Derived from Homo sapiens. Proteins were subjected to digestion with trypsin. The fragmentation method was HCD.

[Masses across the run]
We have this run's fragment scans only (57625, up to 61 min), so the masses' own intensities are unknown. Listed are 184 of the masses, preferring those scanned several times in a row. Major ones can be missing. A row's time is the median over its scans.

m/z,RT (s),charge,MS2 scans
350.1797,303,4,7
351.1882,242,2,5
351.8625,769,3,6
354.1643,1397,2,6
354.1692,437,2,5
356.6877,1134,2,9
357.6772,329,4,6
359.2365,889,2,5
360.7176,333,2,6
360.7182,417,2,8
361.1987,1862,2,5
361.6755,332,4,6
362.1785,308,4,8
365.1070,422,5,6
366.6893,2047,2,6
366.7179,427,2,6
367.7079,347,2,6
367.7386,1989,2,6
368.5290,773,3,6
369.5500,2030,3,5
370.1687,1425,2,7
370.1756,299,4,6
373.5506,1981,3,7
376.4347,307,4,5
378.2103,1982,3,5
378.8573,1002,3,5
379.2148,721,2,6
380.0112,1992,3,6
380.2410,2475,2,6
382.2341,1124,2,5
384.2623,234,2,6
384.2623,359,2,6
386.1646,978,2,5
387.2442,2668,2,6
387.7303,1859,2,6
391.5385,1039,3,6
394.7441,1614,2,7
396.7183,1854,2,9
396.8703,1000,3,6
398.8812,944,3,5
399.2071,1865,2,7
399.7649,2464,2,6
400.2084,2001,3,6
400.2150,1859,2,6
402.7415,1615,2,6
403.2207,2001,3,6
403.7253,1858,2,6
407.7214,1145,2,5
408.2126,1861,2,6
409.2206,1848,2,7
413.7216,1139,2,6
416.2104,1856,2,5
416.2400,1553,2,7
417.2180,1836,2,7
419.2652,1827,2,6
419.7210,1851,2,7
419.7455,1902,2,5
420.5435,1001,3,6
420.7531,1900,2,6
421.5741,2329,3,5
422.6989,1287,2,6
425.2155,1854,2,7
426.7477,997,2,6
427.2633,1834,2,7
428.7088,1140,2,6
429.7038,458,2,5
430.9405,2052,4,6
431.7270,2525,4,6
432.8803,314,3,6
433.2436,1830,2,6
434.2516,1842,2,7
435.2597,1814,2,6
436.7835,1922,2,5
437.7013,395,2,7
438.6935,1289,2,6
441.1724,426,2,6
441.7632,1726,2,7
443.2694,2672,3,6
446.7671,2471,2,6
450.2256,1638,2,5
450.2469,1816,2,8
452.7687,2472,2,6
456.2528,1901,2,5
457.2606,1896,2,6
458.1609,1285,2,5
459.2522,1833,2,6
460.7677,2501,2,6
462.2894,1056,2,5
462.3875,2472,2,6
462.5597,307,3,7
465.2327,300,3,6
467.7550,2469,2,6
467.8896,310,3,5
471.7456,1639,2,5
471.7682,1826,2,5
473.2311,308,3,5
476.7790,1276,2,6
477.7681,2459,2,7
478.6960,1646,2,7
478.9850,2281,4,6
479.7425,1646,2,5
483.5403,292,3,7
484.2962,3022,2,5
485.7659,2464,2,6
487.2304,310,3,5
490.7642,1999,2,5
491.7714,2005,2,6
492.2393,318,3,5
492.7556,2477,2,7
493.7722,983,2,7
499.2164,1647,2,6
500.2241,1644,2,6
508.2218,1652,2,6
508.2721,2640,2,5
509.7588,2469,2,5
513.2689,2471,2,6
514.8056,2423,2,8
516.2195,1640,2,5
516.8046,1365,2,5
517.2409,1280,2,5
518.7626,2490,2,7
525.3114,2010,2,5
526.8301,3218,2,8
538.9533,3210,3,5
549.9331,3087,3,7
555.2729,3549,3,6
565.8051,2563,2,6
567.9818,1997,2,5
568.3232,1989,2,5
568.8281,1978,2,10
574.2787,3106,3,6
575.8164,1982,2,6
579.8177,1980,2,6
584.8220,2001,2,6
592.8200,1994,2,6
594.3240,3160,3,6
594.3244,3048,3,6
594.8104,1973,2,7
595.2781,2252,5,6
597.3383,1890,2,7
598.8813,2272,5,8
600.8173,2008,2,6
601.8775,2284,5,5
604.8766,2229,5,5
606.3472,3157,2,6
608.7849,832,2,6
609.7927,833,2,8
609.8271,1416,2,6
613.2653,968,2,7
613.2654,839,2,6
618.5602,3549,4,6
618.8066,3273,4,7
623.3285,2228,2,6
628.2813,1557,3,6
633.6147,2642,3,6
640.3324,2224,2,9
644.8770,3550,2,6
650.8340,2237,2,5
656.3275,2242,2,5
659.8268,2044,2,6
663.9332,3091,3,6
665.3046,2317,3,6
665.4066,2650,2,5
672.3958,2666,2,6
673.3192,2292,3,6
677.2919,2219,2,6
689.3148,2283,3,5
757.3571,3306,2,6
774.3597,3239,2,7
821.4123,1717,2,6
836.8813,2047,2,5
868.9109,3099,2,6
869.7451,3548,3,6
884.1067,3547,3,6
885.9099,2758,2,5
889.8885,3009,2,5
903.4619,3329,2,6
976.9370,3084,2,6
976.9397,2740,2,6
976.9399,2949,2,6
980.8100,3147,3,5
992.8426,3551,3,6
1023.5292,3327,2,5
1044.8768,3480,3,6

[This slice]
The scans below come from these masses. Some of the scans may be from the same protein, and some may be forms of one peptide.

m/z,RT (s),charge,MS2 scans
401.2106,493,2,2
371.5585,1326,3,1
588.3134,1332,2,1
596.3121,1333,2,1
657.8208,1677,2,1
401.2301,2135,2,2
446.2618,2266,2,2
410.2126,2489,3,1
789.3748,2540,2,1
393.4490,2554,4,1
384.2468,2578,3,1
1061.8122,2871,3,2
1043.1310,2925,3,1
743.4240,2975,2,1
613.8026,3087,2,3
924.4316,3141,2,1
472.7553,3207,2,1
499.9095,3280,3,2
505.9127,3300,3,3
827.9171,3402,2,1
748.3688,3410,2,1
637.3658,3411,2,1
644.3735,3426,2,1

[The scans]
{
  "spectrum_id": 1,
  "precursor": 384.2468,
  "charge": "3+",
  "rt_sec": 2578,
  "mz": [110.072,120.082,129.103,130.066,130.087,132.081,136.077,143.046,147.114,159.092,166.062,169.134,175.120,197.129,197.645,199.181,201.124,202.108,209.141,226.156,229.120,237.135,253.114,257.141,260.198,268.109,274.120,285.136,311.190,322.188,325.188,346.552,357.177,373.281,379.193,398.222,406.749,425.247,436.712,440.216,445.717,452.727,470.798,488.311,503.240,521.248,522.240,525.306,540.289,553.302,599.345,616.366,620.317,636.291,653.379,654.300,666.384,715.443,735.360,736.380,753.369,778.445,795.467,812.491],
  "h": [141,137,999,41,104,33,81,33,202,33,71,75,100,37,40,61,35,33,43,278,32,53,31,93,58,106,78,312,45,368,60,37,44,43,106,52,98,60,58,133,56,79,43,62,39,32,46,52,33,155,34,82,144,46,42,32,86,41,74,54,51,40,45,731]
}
Putative peptide: LPKPVQDLIK, very strong
Protein: Poly [ADP-ribose] polymerase 1 (PARP1, P09874)
Fragment assignments: 147.114 is y1; 260.198 is y2; 373.281 is y3; 488.311 is y4; 616.366 is y5; 715.443 is y6; 812.491 is y7; 406.749 is y7^2+; 470.798 is y8^2+; 346.552 is y9^3+; 778.445 is b7; 129.103 is y1-18; 130.087 is y1-17; 599.345 is y5-17; 795.467 is y7-17; 325.188 is int. PVQ; 357.177 is int. QDL; 440.216 is int. PVQD; 553.302 is int. PVQDL; 666.384 is int. PVQDLI

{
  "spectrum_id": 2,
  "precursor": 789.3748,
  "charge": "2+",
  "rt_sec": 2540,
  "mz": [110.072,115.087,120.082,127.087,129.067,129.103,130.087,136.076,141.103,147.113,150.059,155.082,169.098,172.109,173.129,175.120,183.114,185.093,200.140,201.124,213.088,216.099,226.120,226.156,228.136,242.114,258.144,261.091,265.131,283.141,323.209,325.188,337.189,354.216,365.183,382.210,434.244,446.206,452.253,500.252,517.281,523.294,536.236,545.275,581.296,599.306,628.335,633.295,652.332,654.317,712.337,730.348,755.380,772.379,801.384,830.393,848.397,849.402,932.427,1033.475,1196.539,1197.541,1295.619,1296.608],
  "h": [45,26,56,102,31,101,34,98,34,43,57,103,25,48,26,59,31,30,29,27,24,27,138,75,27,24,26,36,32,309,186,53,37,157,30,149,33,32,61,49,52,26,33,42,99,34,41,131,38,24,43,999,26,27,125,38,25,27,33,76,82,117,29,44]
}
Putative peptide: GPQVYTMAPPKEEM, very strong
Fragment assignments: 150.059 is y1; 536.236 is y4; 633.295 is y5; 730.348 is y6; 801.384 is y7; 932.427 is y8; 1033.475 is y9; 1196.539 is y10; 1295.619 is y11; 712.337 is y12^2+; 155.082 is b2; 283.141 is b3; 382.210 is b4; 545.275 is b5; 848.397 is b8; 261.091 is y2-18; 265.131 is b3-18; 365.183 is b4-17; 830.393 is b8-18; 127.087 is a2; 354.216 is a4; 517.281 is a5; 141.103 is int. AP-28; 169.098 is int. AP; 200.140 is int. QV-28; 226.120 is int. PQ; 226.156 is int. PK; 228.136 is int. QV; 323.209 is int. PPK; 325.188 is int. PQV; 452.253 is int. PPKE; 581.296 is int. PPKEE; 136.076 is Y immonium; 849.402 is b8 isotope; 1197.541 is y10 isotope

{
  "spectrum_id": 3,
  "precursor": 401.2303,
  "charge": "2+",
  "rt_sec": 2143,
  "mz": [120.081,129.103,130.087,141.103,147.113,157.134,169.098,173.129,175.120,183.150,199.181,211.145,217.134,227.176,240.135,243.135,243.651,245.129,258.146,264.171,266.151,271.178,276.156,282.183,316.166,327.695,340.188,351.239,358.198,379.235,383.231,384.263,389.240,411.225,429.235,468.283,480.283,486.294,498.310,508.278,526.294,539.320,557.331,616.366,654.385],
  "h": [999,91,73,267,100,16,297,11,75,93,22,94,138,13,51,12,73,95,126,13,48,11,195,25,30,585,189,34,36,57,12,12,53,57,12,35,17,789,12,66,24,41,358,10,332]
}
Putative peptide: FPAPIEK, very strong
Fragment assignments: 147.113 is y1; 276.156 is y2; 389.240 is y3; 486.294 is y4; 243.651 is y4^2+; 557.331 is y5; 654.385 is y6; 327.695 is y6^2+; 245.129 is b2; 316.166 is b3; 129.103 is y1-18; 130.087 is y1-17; 258.146 is y2-18; 468.283 is y4-18; 539.320 is y5-18; 217.134 is a2; 141.103 is int. PA-28; 169.098 is int. PA; 183.150 is int. PI-28; 211.145 is int. PI; 243.135 is int. IE; 266.151 is int. PAP; 282.183 is int. API; 340.188 is int. PIE; 379.235 is int. PAPI; 411.225 is int. APIE; 508.278 is int. PAPIE; 120.081 is F immonium

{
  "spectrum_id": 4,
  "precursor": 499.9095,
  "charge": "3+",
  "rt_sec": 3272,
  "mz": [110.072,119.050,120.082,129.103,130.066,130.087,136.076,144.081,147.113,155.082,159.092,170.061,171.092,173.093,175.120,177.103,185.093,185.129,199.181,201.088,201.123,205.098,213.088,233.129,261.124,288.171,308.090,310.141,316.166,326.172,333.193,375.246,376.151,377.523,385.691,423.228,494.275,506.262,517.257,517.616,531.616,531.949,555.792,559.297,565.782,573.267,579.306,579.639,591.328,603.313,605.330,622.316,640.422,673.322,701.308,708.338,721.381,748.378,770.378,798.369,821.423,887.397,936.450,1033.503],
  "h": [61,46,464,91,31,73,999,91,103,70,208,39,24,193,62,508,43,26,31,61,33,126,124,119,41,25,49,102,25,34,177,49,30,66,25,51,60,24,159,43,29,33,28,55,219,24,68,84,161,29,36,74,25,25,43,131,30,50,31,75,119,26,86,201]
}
Putative peptide: GFYPPDIYT(-h2o)EWK, weak; else GFYPPDIYTE(-h2o)WK, very weak
Same sequence; the site is what is uncertain.
Fragment assignments, assuming the first: 147.113 is y1; 333.193 is y2; 708.338 is y5; 821.423 is y6; 936.450 is y7; 1033.503 is y8; 517.257 is y8^2+; 565.782 is y9^2+; 377.523 is y9^3+; 205.098 is b2; 129.103 is y1-18; 130.087 is y1-17; 316.166 is y2-17; 177.103 is a2; 185.093 is int. PD-28; 213.088 is int. PD; 233.129 is int. YP-28; 261.124 is int. YP; 310.141 is int. PPD; 326.172 is int. PDI; 376.151 is int. YT(-h2o)E; 423.228 is int. PPDI; 120.082 is F immonium; 136.076 is Y immonium; 159.092 is W immonium

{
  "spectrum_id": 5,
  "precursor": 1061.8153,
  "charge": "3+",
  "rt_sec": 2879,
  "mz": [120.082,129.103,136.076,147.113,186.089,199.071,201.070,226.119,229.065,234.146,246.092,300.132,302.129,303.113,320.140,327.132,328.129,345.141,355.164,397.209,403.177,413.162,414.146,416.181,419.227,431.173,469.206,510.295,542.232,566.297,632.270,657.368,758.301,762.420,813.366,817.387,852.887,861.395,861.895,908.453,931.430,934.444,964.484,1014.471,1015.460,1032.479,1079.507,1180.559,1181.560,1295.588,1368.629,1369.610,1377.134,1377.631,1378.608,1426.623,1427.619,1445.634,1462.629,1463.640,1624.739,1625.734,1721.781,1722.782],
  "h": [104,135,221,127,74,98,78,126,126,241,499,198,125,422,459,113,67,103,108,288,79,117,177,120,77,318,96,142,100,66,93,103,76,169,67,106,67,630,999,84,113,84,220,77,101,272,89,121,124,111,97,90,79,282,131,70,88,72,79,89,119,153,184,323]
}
Putative peptide: MNGQPQENYK(cam)NTPPTMDTDGSYFLYSK, weak; else MNGQPQE(cam)NYKNTPPTMDTDGSYFLYSK, very weak
Same sequence; the site is what is uncertain.
Fragment assignments, assuming the first: 147.113 is y1; 234.146 is y2; 397.209 is y3; 510.295 is y4; 657.368 is y5; 964.484 is y8; 1079.507 is y9; 1180.559 is y10; 1295.588 is y11; 1426.623 is y12; 1624.739 is y14; 1721.781 is y15; 861.395 is y15^2+; 1377.134 is y23^2+; 246.092 is b2; 303.113 is b3; 431.173 is b4; 1462.629 is b12; 129.103 is y1-18; 852.887 is y15-17^2+; 1368.629 is y23-17^2+; 229.065 is b2-17; 413.162 is b4-18; 414.146 is b4-17; 1445.634 is b12-17; 403.177 is a4; 186.089 is int. GQ; 226.119 is int. QP; 300.132 is int. NGQ; 355.164 is int. PQE; 469.206 is int. PQEN; 542.232 is int. PPTMD; 632.270 is int. PQENY; 817.387 is int. PQENYK(cam); 120.082 is F immonium; 136.076 is Y immonium; 861.895 is y15^2+ isotope; 1181.560 is y10 isotope; 1427.619 is y12 isotope; 1463.640 is b12 isotope; 1625.734 is y14 isotope; 1722.782 is y15 isotope

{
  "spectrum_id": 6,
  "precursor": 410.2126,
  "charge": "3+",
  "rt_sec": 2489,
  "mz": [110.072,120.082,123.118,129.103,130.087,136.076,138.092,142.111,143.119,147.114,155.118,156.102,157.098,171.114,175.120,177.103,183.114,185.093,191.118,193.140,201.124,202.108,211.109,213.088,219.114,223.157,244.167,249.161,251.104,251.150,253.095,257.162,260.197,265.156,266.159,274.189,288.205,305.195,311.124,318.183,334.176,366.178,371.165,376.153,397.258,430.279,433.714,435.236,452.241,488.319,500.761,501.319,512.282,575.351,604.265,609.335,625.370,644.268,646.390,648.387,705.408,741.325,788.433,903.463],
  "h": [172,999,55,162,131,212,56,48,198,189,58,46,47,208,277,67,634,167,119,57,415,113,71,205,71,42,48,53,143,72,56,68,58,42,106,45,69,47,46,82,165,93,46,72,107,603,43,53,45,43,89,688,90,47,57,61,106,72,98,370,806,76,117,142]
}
Putative peptide: EVPDYLDHIK, very strong
Protein: Bromodomain-containing protein 1 (BRD1, O95696) (or a close relative)
Fragment assignments: 147.114 is y1; 260.197 is y2; 397.258 is y3; 512.282 is y4; 625.370 is y5; 788.433 is y6; 903.463 is y7; 500.761 is y8^2+; 334.176 is y8^3+; 604.265 is b5; 129.103 is y1-18; 130.087 is y1-17; 211.109 is b2-18; 201.124 is a2; 366.178 is int. LDH; 376.153 is int. PDY; 741.325 is int. PDYLDH; 110.072 is H immonium; 136.076 is Y immonium

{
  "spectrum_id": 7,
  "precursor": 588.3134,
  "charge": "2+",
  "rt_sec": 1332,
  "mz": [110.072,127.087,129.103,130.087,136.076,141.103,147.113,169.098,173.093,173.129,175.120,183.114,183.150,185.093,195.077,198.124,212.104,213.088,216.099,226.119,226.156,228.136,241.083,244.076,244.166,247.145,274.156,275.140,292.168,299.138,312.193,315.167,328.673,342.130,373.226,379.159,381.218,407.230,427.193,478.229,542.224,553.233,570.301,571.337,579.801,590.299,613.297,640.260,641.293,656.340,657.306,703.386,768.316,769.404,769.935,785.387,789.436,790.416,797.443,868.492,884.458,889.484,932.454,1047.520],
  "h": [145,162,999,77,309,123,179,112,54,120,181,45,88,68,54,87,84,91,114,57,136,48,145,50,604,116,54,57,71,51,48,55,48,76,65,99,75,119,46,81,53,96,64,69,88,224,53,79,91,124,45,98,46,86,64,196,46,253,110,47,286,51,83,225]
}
Putative peptide: KYVSQYYPK, very strong
Protein: Heterochromatin protein 1-binding protein 3 (HP1BP3, Q5SSJ5)
Fragment assignments: 147.113 is y1; 244.166 is y2; 407.230 is y3; 570.301 is y4; 785.387 is y6; 884.458 is y7; 1047.520 is y8; 292.168 is b2; 932.454 is b7; 129.103 is y1-18; 130.087 is y1-17; 226.156 is y2-18; 274.156 is b2-18; 275.140 is b2-17; 373.226 is b3-18; 579.801 is parent-17^2+; 315.167 is int. VSQ; 478.229 is int. YVSQ; 542.224 is int. SQYY; 136.076 is Y immonium

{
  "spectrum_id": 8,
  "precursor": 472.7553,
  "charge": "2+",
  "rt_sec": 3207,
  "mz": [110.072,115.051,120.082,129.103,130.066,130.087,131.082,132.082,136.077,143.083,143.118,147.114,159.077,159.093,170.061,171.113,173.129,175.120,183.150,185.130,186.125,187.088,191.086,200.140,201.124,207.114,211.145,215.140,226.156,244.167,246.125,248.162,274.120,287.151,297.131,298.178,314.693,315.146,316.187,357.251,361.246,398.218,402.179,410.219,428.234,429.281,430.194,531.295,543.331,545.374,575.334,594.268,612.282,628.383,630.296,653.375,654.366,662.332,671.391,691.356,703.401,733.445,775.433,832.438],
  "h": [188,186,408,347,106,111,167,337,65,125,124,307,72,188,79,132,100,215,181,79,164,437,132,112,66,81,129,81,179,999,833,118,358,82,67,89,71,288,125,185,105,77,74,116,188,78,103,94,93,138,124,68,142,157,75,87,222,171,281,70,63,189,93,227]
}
Putative peptide: SWQWLPK, very strong
Protein: Bromodomain-containing protein 1 (BRD1, O95696)
Fragment assignments: 147.114 is y1; 244.167 is y2; 357.251 is y3; 543.331 is y4; 671.391 is y5; 274.120 is b2; 402.179 is b3; 129.103 is y1-18; 130.087 is y1-17; 226.156 is y2-18; 654.366 is y5-17; 246.125 is a2; 428.234 is int. QWL; 159.093 is W immonium

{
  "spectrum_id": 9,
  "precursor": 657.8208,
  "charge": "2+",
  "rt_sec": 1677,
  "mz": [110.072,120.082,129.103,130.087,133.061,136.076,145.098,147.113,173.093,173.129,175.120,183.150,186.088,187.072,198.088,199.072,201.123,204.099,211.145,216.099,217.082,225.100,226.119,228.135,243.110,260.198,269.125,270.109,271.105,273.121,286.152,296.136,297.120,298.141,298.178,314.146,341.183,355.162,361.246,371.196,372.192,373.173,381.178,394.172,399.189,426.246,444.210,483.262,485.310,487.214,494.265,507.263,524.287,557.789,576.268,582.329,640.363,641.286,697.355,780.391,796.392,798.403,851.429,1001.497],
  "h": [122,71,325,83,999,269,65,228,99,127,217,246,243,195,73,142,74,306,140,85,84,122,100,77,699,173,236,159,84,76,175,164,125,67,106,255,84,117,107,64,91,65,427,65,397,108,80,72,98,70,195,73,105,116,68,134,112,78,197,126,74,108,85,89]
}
Putative peptide: ANGAPISQGVDTAN, very strong
Fragment assignments: 133.061 is y1; 204.099 is y2; 576.268 is y6; 1001.497 is y10; 186.088 is b2; 243.110 is b3; 314.146 is b4; 524.287 is b6; 796.392 is b9; 187.072 is y2-17; 225.100 is b3-18; 296.136 is b4-18; 297.120 is b4-17; 394.172 is b5-17; 507.263 is b6-17; 286.152 is a4; 226.119 is int. GAP; 273.121 is int. SQG; 298.178 is int. PIS; 372.192 is int. SQGV; 373.173 is int. GVDT; 483.262 is int. PISQG; 582.329 is int. PISQGV

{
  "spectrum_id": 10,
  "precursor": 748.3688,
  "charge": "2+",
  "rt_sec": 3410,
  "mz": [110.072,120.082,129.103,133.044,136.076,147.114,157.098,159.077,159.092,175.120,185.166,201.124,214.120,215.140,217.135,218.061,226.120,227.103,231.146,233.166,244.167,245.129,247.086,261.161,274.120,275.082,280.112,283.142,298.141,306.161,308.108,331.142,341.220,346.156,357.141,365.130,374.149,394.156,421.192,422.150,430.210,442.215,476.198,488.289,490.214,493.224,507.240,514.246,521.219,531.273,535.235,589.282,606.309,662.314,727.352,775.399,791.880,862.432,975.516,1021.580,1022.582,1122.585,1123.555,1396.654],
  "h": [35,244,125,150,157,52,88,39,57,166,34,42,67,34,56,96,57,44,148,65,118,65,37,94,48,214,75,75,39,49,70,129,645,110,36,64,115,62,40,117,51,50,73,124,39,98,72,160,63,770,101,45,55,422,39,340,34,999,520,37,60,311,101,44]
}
Putative peptide: VGGC(cam)FLN(deam)LMPQMK, moderate; else VGGC(cam)FLNLMPQ(deam)MK, very weak
Same sequence; the site is what is uncertain.
Protein: Isoform 1 of Rho guanine nucleotide exchange factor 7 (ARHGEF7, Q14155-1) (or a close relative)
Fragment assignments, assuming the first: 147.114 is y1; 862.432 is y7; 975.516 is y8; 1122.585 is y9; 1396.654 is y12; 157.098 is b2; 214.120 is b3; 374.149 is b4; 521.219 is b5; 129.103 is a2; 346.156 is a4; 493.224 is a5; 275.082 is int. GGC(cam); 365.130 is int. GC(cam)F; 421.192 is int. C(cam)FL; 422.150 is int. GGC(cam)F; 120.082 is F immonium; 133.044 is C(cam) immonium

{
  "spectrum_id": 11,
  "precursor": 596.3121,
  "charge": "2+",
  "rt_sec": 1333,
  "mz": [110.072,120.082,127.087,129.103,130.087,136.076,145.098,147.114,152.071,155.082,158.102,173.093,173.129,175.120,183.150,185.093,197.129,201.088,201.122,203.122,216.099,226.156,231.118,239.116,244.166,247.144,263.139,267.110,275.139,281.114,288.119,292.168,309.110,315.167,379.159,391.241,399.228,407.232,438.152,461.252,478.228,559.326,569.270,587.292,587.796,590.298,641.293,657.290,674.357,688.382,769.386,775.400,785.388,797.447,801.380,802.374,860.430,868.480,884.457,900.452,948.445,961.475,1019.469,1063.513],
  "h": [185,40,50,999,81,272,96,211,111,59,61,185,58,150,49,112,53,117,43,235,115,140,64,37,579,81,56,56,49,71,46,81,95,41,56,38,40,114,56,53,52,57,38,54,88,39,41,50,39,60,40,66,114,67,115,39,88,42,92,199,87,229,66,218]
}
Putative peptide: unidentified

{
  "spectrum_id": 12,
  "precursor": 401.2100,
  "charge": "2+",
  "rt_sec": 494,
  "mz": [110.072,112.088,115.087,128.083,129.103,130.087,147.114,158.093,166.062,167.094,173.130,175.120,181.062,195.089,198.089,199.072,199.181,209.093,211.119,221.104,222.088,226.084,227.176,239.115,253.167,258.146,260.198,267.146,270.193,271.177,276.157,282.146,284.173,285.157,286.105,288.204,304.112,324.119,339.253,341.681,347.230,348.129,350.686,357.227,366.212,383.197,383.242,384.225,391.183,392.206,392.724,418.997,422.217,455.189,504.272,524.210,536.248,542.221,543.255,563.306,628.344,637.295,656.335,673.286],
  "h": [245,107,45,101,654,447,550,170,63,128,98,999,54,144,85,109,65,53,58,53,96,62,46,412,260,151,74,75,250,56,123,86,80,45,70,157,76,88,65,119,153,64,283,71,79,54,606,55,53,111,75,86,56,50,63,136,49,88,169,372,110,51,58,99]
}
Putative peptide: THTDSIK, very strong
Protein: Eukaryotic translation initiation factor 4E type 2 (EIF4E2, O60573)
Fragment assignments: 147.114 is y1; 260.198 is y2; 347.230 is y3; 563.306 is y5; 350.686 is y6^2+; 239.115 is b2; 455.189 is b4; 542.221 is b5; 129.103 is y1-18; 130.087 is y1-17; 341.681 is y6-18^2+; 221.104 is b2-18; 524.210 is b5-18; 637.295 is b6-18; 211.119 is a2; 392.206 is parent-18^2+; 110.072 is H immonium

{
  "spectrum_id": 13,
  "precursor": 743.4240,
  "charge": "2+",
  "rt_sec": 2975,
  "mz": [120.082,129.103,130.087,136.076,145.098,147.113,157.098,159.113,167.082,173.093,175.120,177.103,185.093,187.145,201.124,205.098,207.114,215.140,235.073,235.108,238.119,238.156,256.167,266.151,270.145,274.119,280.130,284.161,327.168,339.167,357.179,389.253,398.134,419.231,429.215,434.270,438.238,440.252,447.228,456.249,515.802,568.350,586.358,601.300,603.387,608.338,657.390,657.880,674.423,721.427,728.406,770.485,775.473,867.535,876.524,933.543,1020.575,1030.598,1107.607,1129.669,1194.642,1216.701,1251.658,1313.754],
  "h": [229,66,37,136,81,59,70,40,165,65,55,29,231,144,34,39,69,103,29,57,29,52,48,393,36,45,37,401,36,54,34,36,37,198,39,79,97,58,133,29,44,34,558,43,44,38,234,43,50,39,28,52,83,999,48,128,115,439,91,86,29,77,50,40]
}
Putative peptide: TAPSVYPLAPGTALK, very strong
Fragment assignments: 147.113 is y1; 586.358 is y6; 657.390 is y7; 770.485 is y8; 867.535 is y9; 434.270 is y9^2+; 1030.598 is y10; 515.802 is y10^2+; 1129.669 is y11; 1216.701 is y12; 1313.754 is y13; 173.093 is b2; 270.145 is b3; 357.179 is b4; 456.249 is b5; 129.103 is y1-18; 130.087 is y1-17; 568.350 is y6-18; 339.167 is b4-18; 438.238 is b5-18; 601.300 is b6-18; 145.098 is a2; 157.098 is int. PS-28; 167.082 is int. PS-18; 185.093 is int. PS; 266.151 is int. PSV-18; 284.161 is int. PSV; 327.168 is int. APGT; 440.252 is int. PGTAL; 447.228 is int. PSVY; 136.076 is Y immonium

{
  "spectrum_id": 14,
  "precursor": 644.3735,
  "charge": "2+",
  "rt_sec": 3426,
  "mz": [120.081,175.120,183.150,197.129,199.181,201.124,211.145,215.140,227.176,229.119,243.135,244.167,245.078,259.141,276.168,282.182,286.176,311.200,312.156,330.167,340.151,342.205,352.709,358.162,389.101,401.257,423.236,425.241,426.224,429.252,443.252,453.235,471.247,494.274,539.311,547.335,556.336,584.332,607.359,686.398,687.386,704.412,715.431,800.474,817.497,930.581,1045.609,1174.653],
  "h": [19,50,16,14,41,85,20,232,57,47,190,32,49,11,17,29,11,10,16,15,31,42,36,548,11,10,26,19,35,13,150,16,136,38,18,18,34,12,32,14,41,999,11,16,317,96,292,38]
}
Putative peptide: none found

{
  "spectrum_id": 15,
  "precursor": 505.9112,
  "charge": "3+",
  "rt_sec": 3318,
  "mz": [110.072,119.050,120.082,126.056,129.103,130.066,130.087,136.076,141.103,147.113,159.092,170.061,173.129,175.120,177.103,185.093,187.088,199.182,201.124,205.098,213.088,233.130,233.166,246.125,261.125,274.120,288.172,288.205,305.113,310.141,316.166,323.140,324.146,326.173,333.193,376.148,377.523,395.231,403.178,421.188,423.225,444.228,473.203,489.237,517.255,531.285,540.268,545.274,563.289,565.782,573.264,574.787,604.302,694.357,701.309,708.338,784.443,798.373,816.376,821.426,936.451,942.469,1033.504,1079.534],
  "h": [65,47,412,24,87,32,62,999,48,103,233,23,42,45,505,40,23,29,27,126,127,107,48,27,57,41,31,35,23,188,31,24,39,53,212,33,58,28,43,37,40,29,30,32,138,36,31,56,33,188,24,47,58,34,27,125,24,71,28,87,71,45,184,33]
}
Putative peptide: GFYPPDIYTEWK, strong
Fragment assignments: 147.113 is y1; 333.193 is y2; 563.289 is y4; 574.787 is y9^2+; 205.098 is b2; 129.103 is y1-18; 130.087 is y1-17; 316.166 is y2-17; 444.228 is y3-18; 545.274 is y4-18; 708.338 is y5-18; 821.426 is y6-18; 936.451 is y7-18; 1033.504 is y8-18; 517.255 is y8-18^2+; 565.782 is y9-18^2+; 187.088 is b2-18; 177.103 is a2; 185.093 is int. PD-28; 213.088 is int. PD; 233.130 is int. YP-28; 261.125 is int. YP; 310.141 is int. PPD; 326.173 is int. PDI; 423.225 is int. PPDI; 473.203 is int. YPPD; 489.237 is int. PDIY; 120.082 is F immonium; 136.076 is Y immonium; 159.092 is W immonium

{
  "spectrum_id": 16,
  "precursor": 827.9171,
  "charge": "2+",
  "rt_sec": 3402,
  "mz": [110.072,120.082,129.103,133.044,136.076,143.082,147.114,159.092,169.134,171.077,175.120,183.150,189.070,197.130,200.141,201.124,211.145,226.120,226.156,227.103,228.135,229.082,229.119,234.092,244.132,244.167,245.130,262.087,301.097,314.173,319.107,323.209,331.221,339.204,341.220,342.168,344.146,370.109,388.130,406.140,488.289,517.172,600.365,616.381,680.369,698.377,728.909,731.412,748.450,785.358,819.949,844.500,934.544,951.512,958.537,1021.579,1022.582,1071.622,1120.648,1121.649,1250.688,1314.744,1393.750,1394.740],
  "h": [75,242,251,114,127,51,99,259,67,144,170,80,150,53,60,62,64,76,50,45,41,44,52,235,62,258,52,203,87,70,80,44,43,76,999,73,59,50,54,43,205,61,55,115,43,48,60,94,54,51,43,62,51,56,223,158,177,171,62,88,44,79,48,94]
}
Putative peptide: C(cam)TGSEVSSVFIFPPK, very strong
Fragment assignments: 147.114 is y1; 244.167 is y2; 341.220 is y3; 488.289 is y4; 748.450 is y6; 934.544 is y8; 1021.579 is y9; 1120.648 is y10; 1393.750 is y13; 262.087 is b2; 319.107 is b3; 406.140 is b4; 129.103 is y1-18; 226.156 is y2-18; 323.209 is y3-18; 731.412 is y6-17; 301.097 is b3-18; 388.130 is b4-18; 517.172 is b5-18; 133.044 is a1; 234.092 is a2; 201.124 is int. EV-28; 229.119 is int. EV; 245.130 is int. FP; 120.082 is F immonium; 1022.582 is y9 isotope

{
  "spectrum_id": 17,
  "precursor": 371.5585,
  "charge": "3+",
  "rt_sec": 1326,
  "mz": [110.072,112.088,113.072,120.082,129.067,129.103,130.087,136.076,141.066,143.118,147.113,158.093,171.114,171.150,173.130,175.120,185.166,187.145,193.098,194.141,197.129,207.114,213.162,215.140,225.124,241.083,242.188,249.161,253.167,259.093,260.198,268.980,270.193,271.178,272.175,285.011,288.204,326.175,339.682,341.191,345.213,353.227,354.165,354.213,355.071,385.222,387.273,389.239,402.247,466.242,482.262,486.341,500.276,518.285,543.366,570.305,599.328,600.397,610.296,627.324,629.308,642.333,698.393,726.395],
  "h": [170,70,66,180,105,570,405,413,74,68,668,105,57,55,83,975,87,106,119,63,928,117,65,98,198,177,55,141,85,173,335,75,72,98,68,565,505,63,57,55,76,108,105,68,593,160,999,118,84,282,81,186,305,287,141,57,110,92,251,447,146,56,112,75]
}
Putative peptide: LRDQGGVVLR, very strong
Protein: Bromodomain-containing protein 1 (BRD1, O95696)
Fragment assignments: 175.120 is y1; 288.204 is y2; 387.273 is y3; 194.141 is y3^2+; 486.341 is y4; 543.366 is y5; 270.193 is b2; 385.222 is b3; 570.305 is b5; 627.324 is b6; 726.395 is b7; 158.093 is y1-17; 271.178 is y2-17; 253.167 is b2-17; 610.296 is b6-17; 599.328 is a6; 112.088 is R-17 immonium

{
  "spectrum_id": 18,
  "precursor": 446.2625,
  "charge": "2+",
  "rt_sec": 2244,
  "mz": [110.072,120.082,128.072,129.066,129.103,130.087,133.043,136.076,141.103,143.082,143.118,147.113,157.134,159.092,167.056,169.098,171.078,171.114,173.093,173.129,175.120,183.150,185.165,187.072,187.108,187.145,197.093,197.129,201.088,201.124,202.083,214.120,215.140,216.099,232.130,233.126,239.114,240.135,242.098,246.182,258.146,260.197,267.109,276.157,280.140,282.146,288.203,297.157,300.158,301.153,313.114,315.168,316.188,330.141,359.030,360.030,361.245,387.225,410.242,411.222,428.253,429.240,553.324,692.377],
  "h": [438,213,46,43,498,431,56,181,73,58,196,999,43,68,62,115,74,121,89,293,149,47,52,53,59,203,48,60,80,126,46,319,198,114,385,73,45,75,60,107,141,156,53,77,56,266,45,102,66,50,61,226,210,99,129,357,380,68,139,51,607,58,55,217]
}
Putative peptide: no reliable match

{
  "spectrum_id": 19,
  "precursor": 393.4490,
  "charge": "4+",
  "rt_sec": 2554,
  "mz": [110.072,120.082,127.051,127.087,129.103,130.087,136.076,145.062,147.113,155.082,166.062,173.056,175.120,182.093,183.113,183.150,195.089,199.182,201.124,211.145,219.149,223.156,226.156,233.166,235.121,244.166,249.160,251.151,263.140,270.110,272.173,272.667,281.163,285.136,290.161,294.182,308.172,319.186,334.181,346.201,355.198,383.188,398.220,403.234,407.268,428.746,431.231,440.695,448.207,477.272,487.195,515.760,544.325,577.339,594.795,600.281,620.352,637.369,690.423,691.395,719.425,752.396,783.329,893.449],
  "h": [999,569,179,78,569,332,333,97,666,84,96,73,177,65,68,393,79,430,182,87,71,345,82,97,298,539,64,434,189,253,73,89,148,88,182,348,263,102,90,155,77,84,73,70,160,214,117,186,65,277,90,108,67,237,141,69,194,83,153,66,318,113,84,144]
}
Putative peptide: PGDLTGHSDFHLFK, very strong
Protein: Eukaryotic translation initiation factor 4E type 2 (EIF4E2, O60573)
Fragment assignments: 147.113 is y1; 294.182 is y2; 407.268 is y3; 544.325 is y4; 272.667 is y4^2+; 691.395 is y5; 346.201 is y5^2+; 893.449 is y7; 515.760 is y8^2+; 594.795 is y10^2+; 155.082 is b2; 270.110 is b3; 440.695 is b9^2+; 129.103 is y1-18; 130.087 is y1-17; 127.087 is a2; 398.220 is int. FHL; 487.195 is int. HSDF; 110.072 is H immonium; 120.082 is F immonium

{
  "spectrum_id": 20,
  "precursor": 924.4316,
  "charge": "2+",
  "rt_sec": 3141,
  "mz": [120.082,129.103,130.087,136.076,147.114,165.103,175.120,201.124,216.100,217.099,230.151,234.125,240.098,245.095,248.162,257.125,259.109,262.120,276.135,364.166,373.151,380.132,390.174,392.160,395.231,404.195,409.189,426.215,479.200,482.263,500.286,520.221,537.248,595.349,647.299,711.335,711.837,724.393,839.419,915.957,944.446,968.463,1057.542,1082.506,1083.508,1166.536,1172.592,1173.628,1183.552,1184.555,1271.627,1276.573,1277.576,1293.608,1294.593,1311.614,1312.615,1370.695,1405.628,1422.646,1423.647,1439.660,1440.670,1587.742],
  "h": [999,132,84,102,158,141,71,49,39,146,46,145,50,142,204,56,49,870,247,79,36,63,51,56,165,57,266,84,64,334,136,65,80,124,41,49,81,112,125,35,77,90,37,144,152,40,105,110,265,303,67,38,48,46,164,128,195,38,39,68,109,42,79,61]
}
Putative peptide: unidentified

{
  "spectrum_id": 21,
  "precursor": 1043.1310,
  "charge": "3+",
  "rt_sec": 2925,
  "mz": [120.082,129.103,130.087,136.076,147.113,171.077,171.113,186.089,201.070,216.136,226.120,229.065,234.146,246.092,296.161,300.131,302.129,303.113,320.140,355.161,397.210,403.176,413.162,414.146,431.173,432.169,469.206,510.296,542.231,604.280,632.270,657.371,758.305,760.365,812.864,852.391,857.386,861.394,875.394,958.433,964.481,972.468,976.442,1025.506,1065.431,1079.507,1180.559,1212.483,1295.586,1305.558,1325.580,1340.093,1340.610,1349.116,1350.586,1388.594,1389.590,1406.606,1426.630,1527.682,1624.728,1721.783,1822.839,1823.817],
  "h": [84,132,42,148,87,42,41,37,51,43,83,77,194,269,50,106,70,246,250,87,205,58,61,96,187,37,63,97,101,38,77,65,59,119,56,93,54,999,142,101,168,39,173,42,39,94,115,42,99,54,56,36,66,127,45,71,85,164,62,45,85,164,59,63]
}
Putative peptide: MNGQPQEN(deam)YKNTPPTMDTDGSYFLYSK, weak; else MNGQPQ(deam)ENYKNTPPTMDTDGSYFLYSK, very weak; else MNGQPQENYKN(deam)TPPTMDTDGSYFLYSK, very weak
Same sequence; the site is what is uncertain.
Fragment assignments, assuming the first: 147.113 is y1; 234.146 is y2; 397.210 is y3; 510.296 is y4; 964.481 is y8; 1079.507 is y9; 1180.559 is y10; 1295.586 is y11; 1426.630 is y12; 1527.682 is y13; 1624.728 is y14; 812.864 is y14^2+; 1721.783 is y15; 861.394 is y15^2+; 1822.839 is y16; 1349.116 is y23^2+; 246.092 is b2; 303.113 is b3; 431.173 is b4; 1305.558 is b11; 1406.606 is b12; 129.103 is y1-18; 130.087 is y1-17; 216.136 is y2-18; 852.391 is y15-18^2+; 229.065 is b2-17; 413.162 is b4-18; 414.146 is b4-17; 1388.594 is b12-18; 1389.590 is b12-17; 403.176 is a4; 186.089 is int. GQ; 226.120 is int. QP; 296.161 is int. TPP; 300.131 is int. NGQ; 355.161 is int. PQE; 542.231 is int. PPTMD; 120.082 is F immonium; 136.076 is Y immonium

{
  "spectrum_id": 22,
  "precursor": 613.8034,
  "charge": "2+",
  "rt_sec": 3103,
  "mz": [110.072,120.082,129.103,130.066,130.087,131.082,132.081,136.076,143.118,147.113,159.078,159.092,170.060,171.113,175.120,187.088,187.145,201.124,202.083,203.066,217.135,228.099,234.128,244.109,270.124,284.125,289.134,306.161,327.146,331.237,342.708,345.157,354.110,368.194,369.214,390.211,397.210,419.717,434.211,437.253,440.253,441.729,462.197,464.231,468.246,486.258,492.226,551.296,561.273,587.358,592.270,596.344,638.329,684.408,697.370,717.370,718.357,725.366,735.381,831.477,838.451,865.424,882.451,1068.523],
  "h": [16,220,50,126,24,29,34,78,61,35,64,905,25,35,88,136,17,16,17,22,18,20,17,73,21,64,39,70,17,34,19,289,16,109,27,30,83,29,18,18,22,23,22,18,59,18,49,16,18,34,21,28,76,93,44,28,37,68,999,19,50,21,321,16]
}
Putative peptide: TGWFPSNYVR, very strong
Protein: Isoform 1 of Rho guanine nucleotide exchange factor 7 (ARHGEF7, Q14155-1) (or a close relative)
Fragment assignments: 175.120 is y1; 437.253 is y3; 551.296 is y4; 638.329 is y5; 735.381 is y6; 368.194 is y6^2+; 882.451 is y7; 441.729 is y7^2+; 1068.523 is y8; 159.078 is b2; 345.157 is b3; 492.226 is b4; 717.370 is y6-18; 718.357 is y6-17; 865.424 is y7-17; 327.146 is b3-18; 131.082 is a2; 464.231 is a4; 202.083 is int. SN; 244.109 is int. GW; 462.197 is int. PSNY; 561.273 is int. PSNYV; 120.082 is F immonium; 136.076 is Y immonium; 159.092 is W immonium

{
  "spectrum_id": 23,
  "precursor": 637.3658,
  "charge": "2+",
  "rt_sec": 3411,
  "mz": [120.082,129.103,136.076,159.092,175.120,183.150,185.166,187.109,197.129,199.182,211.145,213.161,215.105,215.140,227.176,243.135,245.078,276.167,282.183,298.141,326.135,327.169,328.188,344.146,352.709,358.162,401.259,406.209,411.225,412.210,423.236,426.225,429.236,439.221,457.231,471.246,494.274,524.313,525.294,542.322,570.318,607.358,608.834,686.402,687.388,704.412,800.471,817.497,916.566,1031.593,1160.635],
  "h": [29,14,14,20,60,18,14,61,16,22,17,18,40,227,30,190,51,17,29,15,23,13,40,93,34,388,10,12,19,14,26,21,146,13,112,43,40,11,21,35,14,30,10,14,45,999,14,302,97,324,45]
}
Putative peptide: LEDVLPLAFTR, very strong
Protein: Heterochromatin protein 1-binding protein 3 (HP1BP3, Q5SSJ5)
Fragment assignments: 175.120 is y1; 276.167 is y2; 423.236 is y3; 494.274 is y4; 607.358 is y5; 704.412 is y6; 352.709 is y6^2+; 817.497 is y7; 916.566 is y8; 1031.593 is y9; 1160.635 is y10; 243.135 is b2; 358.162 is b3; 457.231 is b4; 570.318 is b5; 406.209 is y3-17; 686.402 is y6-18; 687.388 is y6-17; 800.471 is y7-17; 439.221 is b4-18; 215.140 is a2; 429.236 is a4; 542.322 is a5; 183.150 is int. LP-28; 185.166 is int. VL-28; 187.109 is int. DV-28; 211.145 is int. LP; 213.161 is int. VL; 215.105 is int. DV; 245.078 is int. ED; 282.183 is int. PLA; 326.135 is int. EDV-18; 328.188 is int. DVL; 344.146 is int. EDV; 120.082 is F immonium

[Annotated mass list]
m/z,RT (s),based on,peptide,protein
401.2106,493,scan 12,THTDSIK,EIF4E2
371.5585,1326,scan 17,LRDQGGVVLR,BRD1
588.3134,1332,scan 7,KYVSQYYPK,HP1BP3
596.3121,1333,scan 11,no label,-
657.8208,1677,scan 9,ANGAPISQGVDTAN,-
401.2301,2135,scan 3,FPAPIEK,-
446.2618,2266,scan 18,no label,-
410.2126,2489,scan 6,EVPDYLDHIK,BRD1 (or a close relative)
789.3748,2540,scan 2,GPQVYTMAPPKEEM,-
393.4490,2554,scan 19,PGDLTGHSDFHLFK,EIF4E2
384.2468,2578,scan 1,LPKPVQDLIK,PARP1
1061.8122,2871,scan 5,MNGQPQENYK(cam)NTPPTMDTDGSYFLYSK (uncertain),-
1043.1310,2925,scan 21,MNGQPQEN(deam)YKNTPPTMDTDGSYFLYSK (site uncertain),-
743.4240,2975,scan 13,TAPSVYPLAPGTALK,-
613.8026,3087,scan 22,TGWFPSNYVR,ARHGEF7 (or a close relative)
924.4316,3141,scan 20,no label,-
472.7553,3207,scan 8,SWQWLPK,BRD1
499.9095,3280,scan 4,GFYPPDIYT(-h2o)EWK (site uncertain),-
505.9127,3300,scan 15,GFYPPDIYTEWK,-
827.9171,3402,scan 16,C(cam)TGSEVSSVFIFPPK,-
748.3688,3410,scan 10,VGGC(cam)FLN(deam)LMPQMK (site uncertain),ARHGEF7 (or a close relative)
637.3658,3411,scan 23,LEDVLPLAFTR,HP1BP3
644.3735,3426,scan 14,no label,-

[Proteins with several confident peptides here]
- Scans 6, 8 and 17: 3 peptides of Bromodomain-containing protein 1 (BRD1, O95696). These scans cover residues 595-604, 655-664 and 997-1003 of its 1058 residues. 1 of the peptides could also come from a close relative.
- Scans 7 and 23: 2 peptides of Heterochromatin protein 1-binding protein 3 (HP1BP3, Q5SSJ5). These scans cover residues 259-269 and 283-291 of its 553 residues.
- Scans 10 and 22: 2 peptides of Isoform 1 of Rho guanine nucleotide exchange factor 7 (ARHGEF7, Q14155-1). These scans cover residues 52-61 and 168-180 of its 646 residues. Each could also come from a close relative.
- Scans 12 and 19: 2 peptides of Eukaryotic translation initiation factor 4E type 2 (EIF4E2, O60573). These scans cover residues 104-117 and 216-222 of its 245 residues.